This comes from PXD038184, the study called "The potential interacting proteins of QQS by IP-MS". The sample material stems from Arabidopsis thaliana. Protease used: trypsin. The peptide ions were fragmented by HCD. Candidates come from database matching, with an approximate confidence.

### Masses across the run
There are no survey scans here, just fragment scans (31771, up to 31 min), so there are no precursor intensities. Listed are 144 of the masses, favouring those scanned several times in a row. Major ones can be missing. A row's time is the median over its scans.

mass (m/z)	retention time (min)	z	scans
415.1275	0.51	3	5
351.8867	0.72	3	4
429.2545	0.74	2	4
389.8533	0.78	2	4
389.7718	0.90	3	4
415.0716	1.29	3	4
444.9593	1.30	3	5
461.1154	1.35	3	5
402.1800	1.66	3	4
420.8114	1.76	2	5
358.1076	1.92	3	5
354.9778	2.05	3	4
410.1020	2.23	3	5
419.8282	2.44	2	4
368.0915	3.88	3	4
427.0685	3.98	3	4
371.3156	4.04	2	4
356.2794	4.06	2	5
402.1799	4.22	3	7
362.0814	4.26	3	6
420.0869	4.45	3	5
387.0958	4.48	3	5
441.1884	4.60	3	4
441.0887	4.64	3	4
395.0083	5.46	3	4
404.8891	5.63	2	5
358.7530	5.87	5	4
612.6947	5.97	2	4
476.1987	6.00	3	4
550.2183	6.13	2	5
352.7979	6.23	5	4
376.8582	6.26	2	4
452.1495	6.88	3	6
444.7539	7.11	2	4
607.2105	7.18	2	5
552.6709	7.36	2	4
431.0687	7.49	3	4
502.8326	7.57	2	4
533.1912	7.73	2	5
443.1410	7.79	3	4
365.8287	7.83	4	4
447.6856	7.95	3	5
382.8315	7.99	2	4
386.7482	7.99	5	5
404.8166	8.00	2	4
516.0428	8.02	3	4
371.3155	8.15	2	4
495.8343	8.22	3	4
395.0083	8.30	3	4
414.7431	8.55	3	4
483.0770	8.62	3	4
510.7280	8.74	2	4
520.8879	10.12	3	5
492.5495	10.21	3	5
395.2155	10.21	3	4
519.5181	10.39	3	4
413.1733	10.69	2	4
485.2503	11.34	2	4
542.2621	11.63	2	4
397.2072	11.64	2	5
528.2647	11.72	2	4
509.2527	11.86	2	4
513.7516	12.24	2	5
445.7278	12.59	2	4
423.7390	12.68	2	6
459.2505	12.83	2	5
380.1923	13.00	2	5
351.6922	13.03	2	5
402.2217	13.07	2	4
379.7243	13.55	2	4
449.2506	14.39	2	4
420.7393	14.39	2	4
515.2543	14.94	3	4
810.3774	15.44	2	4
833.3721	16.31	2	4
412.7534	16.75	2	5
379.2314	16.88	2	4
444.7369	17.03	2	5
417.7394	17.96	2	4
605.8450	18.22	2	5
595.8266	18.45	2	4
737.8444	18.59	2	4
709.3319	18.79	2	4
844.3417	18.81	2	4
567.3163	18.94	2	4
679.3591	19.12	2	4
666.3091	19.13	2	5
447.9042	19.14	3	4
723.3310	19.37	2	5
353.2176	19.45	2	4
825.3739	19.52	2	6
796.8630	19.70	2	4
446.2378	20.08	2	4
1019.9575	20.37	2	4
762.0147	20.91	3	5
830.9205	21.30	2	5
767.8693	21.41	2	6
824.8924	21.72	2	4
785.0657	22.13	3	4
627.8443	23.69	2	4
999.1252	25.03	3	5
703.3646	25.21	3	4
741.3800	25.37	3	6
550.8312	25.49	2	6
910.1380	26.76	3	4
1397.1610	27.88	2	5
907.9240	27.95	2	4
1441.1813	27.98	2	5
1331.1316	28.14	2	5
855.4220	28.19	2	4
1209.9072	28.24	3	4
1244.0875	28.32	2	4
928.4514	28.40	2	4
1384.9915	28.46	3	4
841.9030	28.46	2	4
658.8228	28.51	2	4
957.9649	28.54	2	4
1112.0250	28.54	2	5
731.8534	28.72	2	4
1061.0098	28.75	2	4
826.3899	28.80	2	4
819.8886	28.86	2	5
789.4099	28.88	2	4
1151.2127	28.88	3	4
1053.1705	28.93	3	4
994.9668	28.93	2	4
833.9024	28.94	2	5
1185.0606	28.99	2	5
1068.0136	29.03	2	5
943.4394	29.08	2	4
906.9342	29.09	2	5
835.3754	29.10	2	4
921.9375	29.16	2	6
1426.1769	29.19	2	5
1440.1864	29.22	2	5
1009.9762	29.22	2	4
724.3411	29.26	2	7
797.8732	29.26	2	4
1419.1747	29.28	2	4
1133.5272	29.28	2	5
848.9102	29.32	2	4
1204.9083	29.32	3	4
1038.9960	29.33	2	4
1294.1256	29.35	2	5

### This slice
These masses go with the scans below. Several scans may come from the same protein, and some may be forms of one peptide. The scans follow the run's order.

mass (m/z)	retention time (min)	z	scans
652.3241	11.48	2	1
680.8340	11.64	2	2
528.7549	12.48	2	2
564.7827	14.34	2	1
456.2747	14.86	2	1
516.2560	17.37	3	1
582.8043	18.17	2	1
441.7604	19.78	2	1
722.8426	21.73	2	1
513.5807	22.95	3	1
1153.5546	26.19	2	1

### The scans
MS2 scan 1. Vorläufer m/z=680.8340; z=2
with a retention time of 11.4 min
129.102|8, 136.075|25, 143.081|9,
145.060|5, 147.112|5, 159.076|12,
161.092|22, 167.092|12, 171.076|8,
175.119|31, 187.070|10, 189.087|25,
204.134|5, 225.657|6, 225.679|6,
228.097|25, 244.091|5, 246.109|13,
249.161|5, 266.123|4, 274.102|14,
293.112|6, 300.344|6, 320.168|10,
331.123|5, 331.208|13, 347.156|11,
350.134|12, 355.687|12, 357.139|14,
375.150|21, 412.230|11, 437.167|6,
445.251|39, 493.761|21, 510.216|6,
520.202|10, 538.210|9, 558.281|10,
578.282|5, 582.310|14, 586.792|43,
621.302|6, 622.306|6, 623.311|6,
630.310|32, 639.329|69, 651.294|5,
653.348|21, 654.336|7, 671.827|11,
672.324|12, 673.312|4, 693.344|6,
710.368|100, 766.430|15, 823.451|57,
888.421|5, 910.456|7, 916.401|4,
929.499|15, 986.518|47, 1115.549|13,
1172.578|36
Proposed sequence: TSGEYLAH(cam)NGVR
Probability: 0.75
From: Probable 2,3-bisphosphoglycerate-independent phosphoglycerate mutase 2 (PGM2, Q9M9K1), if the peptide is right
Ion assignments: 710.368 (y6), 639.329 (y5), 823.451 (y7), 986.518 (y8), 586.792 (y10^2), 445.251 (y4), 1172.578 (y10), 630.310 (y11^2), 175.119 (y1), 189.087 (b2), 228.097 (b3-18), 136.075 (imm(Y)), 161.092 (a2), 375.150 (b4), 493.761 (y8^2), 357.139 (b4-18), 274.102 (SGE internal), 246.109 (b3), 1115.549 (y9), 331.208 (y3), 159.076 (GE-28 internal), 672.324 (precursor-17^2), 355.687 (y6^2), 350.134 (GEY internal), 347.156 (a4), 671.827 (precursor-18^2), 412.230 (y7^2), 187.070 (GE internal), 520.202 (b5-18), 558.281 (y9^2), 538.210 (b5), 171.076 (b2-18), 622.306 (y5-17), 621.302 (y11-18^2), 510.216 (a5), 693.344 (y6-17), 293.112 (EY internal), 437.167 (SGEY internal), 578.282 (y10-17^2), 145.060 (SG internal), 651.294 (b6), 266.123 (AH(cam) internal)

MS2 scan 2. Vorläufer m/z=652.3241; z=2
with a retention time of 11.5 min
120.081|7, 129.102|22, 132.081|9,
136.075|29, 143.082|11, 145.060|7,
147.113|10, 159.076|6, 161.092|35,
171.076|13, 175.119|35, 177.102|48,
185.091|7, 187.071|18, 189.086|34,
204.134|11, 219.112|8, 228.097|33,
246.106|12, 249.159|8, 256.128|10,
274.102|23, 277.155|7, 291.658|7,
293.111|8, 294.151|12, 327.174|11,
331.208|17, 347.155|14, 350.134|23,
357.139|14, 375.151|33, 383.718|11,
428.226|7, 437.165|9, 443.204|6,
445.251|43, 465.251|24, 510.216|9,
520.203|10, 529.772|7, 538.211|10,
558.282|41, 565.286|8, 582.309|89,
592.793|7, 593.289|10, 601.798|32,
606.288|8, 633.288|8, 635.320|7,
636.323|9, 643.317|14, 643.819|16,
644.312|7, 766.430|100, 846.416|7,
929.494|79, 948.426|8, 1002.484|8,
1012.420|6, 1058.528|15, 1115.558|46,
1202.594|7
Proposed sequence: TSGEYLAHNGVR
Probability: 0.99
From: Probable 2,3-bisphosphoglycerate-independent phosphoglycerate mutase 2 (PGM2, Q9M9K1)
Ion assignments: 766.430 (y7), 582.309 (y5), 929.494 (y8), 1115.558 (y10), 445.251 (y4), 558.282 (y10^2), 161.092 (a2), 175.119 (y1), 189.086 (b2), 228.097 (b3-18), 375.151 (b4), 601.798 (y11^2), 136.075 (imm(Y)), 465.251 (y8^2), 350.134 (GEY internal), 274.102 (SGE internal), 187.071 (GE internal), 331.208 (y3), 643.819 (precursor-18^2 M+1), 1058.528 (y9), 347.155 (a4), 357.139 (b4-18), 643.317 (precursor-18^2), 171.076 (b2-18), 246.106 (b3), 383.718 (y7^2), 327.174 (y6^2), 520.203 (b5-18), 538.211 (b5), 593.289 (y11-17^2), 437.165 (SGEY internal), 510.216 (a5), 636.323 (y6-17), 633.288 (b6-18), 293.111 (EY internal), 249.159 (YL-28 internal), 565.286 (y5-17), 592.793 (y11-18^2), 145.060 (SG internal), 1202.594 (y11), 529.772 (y9^2), 428.226 (y4-17), 277.155 (YL internal), 159.076 (GE-28 internal)

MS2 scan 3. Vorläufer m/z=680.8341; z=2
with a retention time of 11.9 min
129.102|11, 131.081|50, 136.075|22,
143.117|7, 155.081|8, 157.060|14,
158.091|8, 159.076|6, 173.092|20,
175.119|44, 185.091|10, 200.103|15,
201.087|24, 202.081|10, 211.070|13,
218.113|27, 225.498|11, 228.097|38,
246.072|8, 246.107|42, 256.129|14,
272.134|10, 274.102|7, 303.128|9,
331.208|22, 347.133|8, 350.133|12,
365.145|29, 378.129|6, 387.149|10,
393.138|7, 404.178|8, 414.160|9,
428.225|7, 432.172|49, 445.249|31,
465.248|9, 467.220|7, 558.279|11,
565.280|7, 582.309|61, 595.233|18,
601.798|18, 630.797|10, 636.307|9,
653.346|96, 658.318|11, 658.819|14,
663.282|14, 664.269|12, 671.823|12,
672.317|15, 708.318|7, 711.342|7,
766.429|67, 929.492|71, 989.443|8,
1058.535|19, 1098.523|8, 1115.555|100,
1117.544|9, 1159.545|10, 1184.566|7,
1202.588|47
Compared with scan 2, the neutral mass is about 57.02 Da heavier. The peaks in common include that scan's y7, y8, y8^2, y9, y10, y10^2, y11 and y11^2. Moved by the same mass: that scan's b2 to 246.107, b3 to 303.128, b4 to 432.172, b5 to 595.233.
Proposed sequence: (cam)-TSGEYLAHNGVR
Probability: 0.90
From: Probable 2,3-bisphosphoglycerate-independent phosphoglycerate mutase 2 (PGM2, Q9M9K1)
Ion assignments: 1115.555 (y10), 653.346 (y6), 929.492 (y8), 766.429 (y7), 582.309 (y5), 131.081 (a1), 432.172 (b4), 1202.588 (y11), 175.119 (y1), 246.107 (b2), 228.097 (b2-18), 445.249 (y4), 218.113 (a2), 136.075 (imm(Y)), 331.208 (y3), 1058.535 (y9), 595.233 (b5), 601.798 (y11^2), 672.317 (precursor-17^2), 350.133 (GEY internal), 671.823 (precursor-18^2), 558.279 (y10^2), 465.248 (y8^2), 414.160 (b4-18), 303.128 (b3), 404.178 (a4), 158.091 (y1-17), 1098.523 (y10-17), 708.318 (b6), 565.280 (y5-17), 274.102 (SGE internal), 428.225 (y4-17), 159.076 (b1)

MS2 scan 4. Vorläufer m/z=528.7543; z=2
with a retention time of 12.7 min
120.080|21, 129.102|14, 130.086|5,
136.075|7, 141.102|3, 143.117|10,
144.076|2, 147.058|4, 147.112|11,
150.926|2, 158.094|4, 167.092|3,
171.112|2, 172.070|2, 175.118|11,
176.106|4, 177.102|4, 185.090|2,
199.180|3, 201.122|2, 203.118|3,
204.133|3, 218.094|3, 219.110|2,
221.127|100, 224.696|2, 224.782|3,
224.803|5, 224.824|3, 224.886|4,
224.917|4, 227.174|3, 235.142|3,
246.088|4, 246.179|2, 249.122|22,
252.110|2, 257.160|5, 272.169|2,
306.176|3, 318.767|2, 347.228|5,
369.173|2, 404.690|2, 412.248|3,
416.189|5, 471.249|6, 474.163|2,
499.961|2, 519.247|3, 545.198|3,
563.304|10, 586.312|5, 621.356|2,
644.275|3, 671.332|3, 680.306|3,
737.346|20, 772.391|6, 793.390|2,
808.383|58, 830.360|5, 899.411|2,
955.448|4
Proposed sequence: TFAC(pam)SETVK
Probability: 0.90
From: Probable 2,3-bisphosphoglycerate-independent phosphoglycerate mutase 2 (PGM2, Q9M9K1) (or a close relative)
Ion assignments: 221.127 (a2), 808.383 (y7), 249.122 (b2), 120.080 (imm(F)), 737.346 (y6), 129.102 (y1-18), 147.112 (y1), 563.304 (y5), 130.086 (y1-17), 347.228 (y3), 246.088 (AC(pam) internal), 955.448 (y8), 218.094 (AC(pam)-28 internal), 201.122 (TV internal), 219.110 (FA internal), 404.690 (y7^2), 369.173 (y6^2), 246.179 (y2)

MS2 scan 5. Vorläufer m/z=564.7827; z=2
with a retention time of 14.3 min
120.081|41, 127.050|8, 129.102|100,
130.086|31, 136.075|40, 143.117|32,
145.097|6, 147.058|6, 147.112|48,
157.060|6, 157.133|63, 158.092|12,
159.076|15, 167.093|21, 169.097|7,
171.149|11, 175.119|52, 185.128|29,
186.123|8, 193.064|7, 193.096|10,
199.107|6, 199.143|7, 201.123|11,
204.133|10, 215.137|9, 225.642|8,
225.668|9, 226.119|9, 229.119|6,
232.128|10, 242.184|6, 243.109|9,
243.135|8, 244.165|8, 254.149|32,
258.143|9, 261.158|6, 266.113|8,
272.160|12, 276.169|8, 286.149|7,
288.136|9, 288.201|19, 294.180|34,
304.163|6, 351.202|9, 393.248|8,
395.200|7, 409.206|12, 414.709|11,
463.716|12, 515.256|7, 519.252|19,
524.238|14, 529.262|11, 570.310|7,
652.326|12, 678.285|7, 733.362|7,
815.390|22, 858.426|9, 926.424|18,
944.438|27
Proposed sequence: ALEYKDFDK
Probability: 0.98
From: Probable 2,3-bisphosphoglycerate-independent phosphoglycerate mutase 2 (PGM2, Q9M9K1)
Ion assignments: 129.102 (y1-18), 157.133 (a2), 147.112 (y1), 120.081 (imm(F)), 136.075 (imm(Y)), 130.086 (y1-17), 185.128 (b2), 944.438 (y7), 815.390 (y6), 926.424 (y7-18), 524.238 (y4), 409.206 (y3), 463.716 (y7-18^2), 652.326 (y5), 529.262 (y8^2)

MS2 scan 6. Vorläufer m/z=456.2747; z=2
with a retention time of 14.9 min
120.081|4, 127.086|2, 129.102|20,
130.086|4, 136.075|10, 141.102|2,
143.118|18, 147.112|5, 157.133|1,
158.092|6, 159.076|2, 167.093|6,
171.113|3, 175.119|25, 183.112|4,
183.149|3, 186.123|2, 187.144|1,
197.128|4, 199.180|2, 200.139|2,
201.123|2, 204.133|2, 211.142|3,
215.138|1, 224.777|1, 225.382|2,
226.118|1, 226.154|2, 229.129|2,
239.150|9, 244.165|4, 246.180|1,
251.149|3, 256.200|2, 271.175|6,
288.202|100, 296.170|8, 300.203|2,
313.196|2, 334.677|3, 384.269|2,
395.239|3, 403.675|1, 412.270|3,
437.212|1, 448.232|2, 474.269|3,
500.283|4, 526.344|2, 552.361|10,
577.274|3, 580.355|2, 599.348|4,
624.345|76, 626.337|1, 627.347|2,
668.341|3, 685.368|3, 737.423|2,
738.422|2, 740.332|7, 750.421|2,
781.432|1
Proposed sequence: unassigned

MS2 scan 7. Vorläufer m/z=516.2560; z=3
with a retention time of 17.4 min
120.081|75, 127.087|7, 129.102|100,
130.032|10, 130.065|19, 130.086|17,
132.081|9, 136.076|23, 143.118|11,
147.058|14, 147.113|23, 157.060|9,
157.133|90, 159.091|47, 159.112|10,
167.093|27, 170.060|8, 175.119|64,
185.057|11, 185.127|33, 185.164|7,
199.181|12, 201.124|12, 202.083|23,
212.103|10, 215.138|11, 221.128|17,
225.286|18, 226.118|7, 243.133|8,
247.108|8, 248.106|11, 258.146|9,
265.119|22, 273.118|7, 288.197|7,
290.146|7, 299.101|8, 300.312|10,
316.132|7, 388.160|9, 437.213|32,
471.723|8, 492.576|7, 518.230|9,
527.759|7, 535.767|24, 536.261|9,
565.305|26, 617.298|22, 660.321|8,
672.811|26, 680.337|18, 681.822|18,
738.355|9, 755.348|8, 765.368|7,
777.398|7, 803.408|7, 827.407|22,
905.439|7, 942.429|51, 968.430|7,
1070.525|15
Against scan 5, this peptide measures about 418.20 Da heavier. Recurring here: that scan's b2. Shifted by that mass, divided by the ion's charge: that scan's y1 to 565.305 (y4 here), y3 to 827.407 (y6 here), y4 to 942.429 (y7 here), y5 to 1070.525 (y8 here), y8^2 to 738.355 (y11^2 here).
Proposed sequence: ALEYKDFDKFDR
Probability: 0.99
From: Probable 2,3-bisphosphoglycerate-independent phosphoglycerate mutase 2 (PGM2, Q9M9K1)
Ion assignments: 157.133 (a2), 120.081 (imm(F)), 175.119 (y1), 942.429 (y7), 185.127 (b2), 437.213 (y3), 672.811 (y10-18^2), 565.305 (y4), 535.767 (y8^2), 136.076 (imm(Y)), 617.298 (y9^2), 827.407 (y6), 680.337 (y5), 681.822 (y10^2), 1070.525 (y8), 215.138 (LE-28 internal), 738.355 (y11^2), 243.133 (LE internal), 471.723 (y7^2), 273.118 (y2-17), 290.146 (y2), 492.576 (y11^3)

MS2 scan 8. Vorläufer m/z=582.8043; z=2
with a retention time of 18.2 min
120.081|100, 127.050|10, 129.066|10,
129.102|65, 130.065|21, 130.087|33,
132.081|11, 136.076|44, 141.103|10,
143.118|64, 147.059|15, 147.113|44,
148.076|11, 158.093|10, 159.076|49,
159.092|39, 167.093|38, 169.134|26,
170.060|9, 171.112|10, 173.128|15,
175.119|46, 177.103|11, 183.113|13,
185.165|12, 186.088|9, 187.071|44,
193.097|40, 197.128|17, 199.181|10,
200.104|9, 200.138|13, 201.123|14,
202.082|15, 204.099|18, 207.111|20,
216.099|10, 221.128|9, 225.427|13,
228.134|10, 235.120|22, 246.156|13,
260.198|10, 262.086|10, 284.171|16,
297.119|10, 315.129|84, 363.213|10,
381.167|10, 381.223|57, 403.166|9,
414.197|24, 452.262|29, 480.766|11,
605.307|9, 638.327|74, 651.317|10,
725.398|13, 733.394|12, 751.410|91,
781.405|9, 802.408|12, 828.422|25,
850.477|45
Proposed sequence: DAQVLGEAPHK
Probability: 0.99
From: Probable 2,3-bisphosphoglycerate-independent phosphoglycerate mutase 2 (PGM2, Q9M9K1) (or a close relative)
Ion assignments: 751.410 (y7), 315.129 (b3), 638.327 (y6), 129.102 (y1-18), 381.223 (y3), 159.076 (a2), 850.477 (y8), 187.071 (b2), 147.113 (y1), 130.087 (y1-17), 452.262 (y4), 414.197 (b4), 284.171 (y2), 733.394 (y7-18), 480.766 (y9-18^2), 363.213 (y3-18), 297.119 (b3-18)

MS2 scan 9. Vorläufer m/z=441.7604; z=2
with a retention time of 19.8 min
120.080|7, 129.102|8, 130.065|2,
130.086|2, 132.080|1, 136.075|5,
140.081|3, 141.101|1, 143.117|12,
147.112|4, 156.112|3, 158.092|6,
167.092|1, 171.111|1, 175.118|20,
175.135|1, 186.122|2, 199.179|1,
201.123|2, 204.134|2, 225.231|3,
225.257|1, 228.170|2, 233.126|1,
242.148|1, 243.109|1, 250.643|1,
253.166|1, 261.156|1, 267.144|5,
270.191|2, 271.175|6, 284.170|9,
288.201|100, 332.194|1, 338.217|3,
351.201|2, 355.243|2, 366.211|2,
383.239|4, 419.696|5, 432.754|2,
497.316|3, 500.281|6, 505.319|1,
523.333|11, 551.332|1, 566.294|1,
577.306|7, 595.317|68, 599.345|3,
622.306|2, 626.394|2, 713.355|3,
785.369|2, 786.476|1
Proposed sequence: (fo)-VRVPDIR
Probability: 0.85
From: Probable 2,3-bisphosphoglycerate-independent phosphoglycerate mutase 2 (PGM2, Q9M9K1)
Ion assignments: 288.201 (y2), 595.317 (b5), 175.118 (y1), 284.170 (b2), 577.306 (b5-18), 271.175 (y2-17), 500.281 (y4), 158.092 (y1-17), 267.144 (b2-17), 383.239 (b3), 599.345 (y5), 432.754 (precursor-18^2), 355.243 (a3), 366.211 (b3-17), 270.191 (y2-18), 250.643 (y4^2)

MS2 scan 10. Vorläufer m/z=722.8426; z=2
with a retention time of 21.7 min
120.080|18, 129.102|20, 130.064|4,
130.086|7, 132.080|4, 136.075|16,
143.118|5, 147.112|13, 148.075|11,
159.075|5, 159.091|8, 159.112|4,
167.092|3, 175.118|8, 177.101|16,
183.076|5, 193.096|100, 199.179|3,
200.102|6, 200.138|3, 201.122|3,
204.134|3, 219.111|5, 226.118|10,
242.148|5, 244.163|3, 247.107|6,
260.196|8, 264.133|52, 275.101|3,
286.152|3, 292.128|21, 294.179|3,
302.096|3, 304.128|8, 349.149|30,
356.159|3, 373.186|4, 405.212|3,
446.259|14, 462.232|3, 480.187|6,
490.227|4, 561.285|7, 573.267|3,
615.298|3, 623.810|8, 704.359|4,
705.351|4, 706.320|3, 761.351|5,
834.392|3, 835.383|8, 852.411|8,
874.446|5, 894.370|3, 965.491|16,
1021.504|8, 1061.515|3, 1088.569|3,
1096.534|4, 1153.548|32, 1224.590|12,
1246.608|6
Proposed sequence: (cam)-YAGMLQYDGELK
Probability: 0.85
From: Probable 2,3-bisphosphoglycerate-independent phosphoglycerate mutase 2 (PGM2, Q9M9K1) (or a close relative)
Ion assignments: 193.096 (a1), 264.133 (a2), 1153.548 (y10), 349.149 (b3), 292.128 (b2), 129.102 (y1-18), 136.075 (imm(Y)), 965.491 (y8), 446.259 (y4), 147.112 (y1), 1224.590 (y11), 260.196 (y2), 835.383 (y7-17), 852.411 (y7), 130.086 (y1-17), 561.285 (y5), 480.187 (b4), 242.148 (LQ internal), 373.186 (MLQ internal), 1096.534 (y9), 834.392 (y7-18), 405.212 (LQY internal), 302.096 (DGE internal)

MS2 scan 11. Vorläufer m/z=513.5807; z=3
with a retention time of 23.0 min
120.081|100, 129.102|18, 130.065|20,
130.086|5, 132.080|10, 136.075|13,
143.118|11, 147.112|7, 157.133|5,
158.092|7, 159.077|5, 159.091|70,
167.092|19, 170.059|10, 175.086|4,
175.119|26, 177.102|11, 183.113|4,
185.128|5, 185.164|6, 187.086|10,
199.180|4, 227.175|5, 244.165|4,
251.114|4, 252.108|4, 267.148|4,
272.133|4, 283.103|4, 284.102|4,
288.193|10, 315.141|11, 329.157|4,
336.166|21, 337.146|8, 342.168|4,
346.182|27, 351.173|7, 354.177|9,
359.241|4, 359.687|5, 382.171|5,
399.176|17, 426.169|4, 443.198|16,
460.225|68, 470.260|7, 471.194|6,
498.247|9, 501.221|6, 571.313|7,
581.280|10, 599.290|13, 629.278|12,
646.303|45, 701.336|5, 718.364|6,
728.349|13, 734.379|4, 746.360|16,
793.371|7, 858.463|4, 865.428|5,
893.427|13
Proposed sequence: (cam)-FGHVTFFWNGNR
Probability: 0.35
Other contenders: FGH(cam)VTFFWNGNR (confidence 0.35)
From: Probable 2,3-bisphosphoglycerate-independent phosphoglycerate mutase 2 (PGM2, Q9M9K1) (or a close relative), if the peptide is right
Ion assignments (top candidate): 120.081 (imm(F)), 159.091 (imm(W)), 460.225 (y4), 646.303 (y5), 346.182 (y3), 175.119 (y1), 399.176 (b3), 443.198 (y4-17), 746.360 (b6), 893.427 (b7), 728.349 (b6-18), 599.290 (b5), 629.278 (y5-17), 177.102 (a1), 315.141 (y5-17^2), 581.280 (b5-18), 498.247 (b4), 793.371 (y6), 158.092 (y1-17), 718.364 (a6), 865.428 (a7), 329.157 (y3-17), 272.133 (y2-17)

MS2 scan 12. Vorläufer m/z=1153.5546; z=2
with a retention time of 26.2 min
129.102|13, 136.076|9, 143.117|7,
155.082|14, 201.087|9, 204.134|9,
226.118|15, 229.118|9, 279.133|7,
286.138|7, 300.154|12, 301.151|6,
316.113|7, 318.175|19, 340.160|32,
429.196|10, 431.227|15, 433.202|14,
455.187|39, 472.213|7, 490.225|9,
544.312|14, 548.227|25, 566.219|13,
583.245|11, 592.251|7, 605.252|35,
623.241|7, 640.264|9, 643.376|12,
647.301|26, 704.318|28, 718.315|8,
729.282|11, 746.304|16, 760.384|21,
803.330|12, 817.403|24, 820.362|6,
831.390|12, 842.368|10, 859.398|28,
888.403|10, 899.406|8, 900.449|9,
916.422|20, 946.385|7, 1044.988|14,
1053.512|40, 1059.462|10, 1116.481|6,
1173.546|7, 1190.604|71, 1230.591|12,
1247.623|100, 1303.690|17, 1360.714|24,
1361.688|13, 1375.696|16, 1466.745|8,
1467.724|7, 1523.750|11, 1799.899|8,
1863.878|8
Proposed sequence: AEPGANDQYLPSFVIVDD(cam)NGK
Probability: 0.50
Other contenders: AEPGANDQYLPSFVIVD(cam)DNGK (confidence 0.25)
From: Probable 2,3-bisphosphoglycerate-independent phosphoglycerate mutase 2 (PGM2, Q9M9K1), if the peptide is right
Ion assignments (top candidate): 1247.623 (y11), 1053.512 (y19^2), 455.187 (PGAND internal), 605.252 (y5), 340.160 (PGAN internal), 704.318 (y6), 817.403 (y7), 1360.714 (y12), 318.175 (y3), 431.227 (PSFV internal), 226.118 (PGA internal), 544.312 (PSFVI internal), 1044.988 (y19-17^2), 129.102 (y1-18), 643.376 (PSFVIV internal), 1230.591 (y11-17), 583.245 (PGANDQ internal), 1059.462 (b10), 204.134 (y2), 490.225 (y4), 136.076 (imm(Y)), 201.087 (b2), 1863.878 (y16-17), 946.385 (b9), 472.213 (y4-18), 301.151 (y3-17)

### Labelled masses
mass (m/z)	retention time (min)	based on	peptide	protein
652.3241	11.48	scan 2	TSGEYLAHNGVR	PGM2
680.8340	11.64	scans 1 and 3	(cam)-TSGEYLAHNGVR	PGM2
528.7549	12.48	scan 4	TFAC(pam)SETVK	PGM2 (or a close relative)
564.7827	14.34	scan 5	ALEYKDFDK	PGM2
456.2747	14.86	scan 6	unassigned	-
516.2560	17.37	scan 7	ALEYKDFDKFDR	PGM2
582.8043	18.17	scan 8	DAQVLGEAPHK	PGM2 (or a close relative)
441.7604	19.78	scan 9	(fo)-VRVPDIR	PGM2
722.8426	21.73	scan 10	(cam)-YAGMLQYDGELK	PGM2 (or a close relative)
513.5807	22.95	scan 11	(cam)-FGHVTFFWNGNR (only a guess)	PGM2 (or a close relative), if the peptide is right
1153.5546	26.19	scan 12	AEPGANDQYLPSFVIVDD(cam)NGK (only a guess)	PGM2, if the peptide is right

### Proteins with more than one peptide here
- Scans 2, 3, 4, 5, 7, 8, 9 and 10: 7 peptides of Probable 2,3-bisphosphoglycerate-independent phosphoglycerate mutase 2 (PGM2, Q9M9K1). These scans cover residues 227-237, 297-327 and 342-362 of its 560 residues. 3 of the peptides could also come from a close relative. Scans 1, 11 and 12 may belong here too.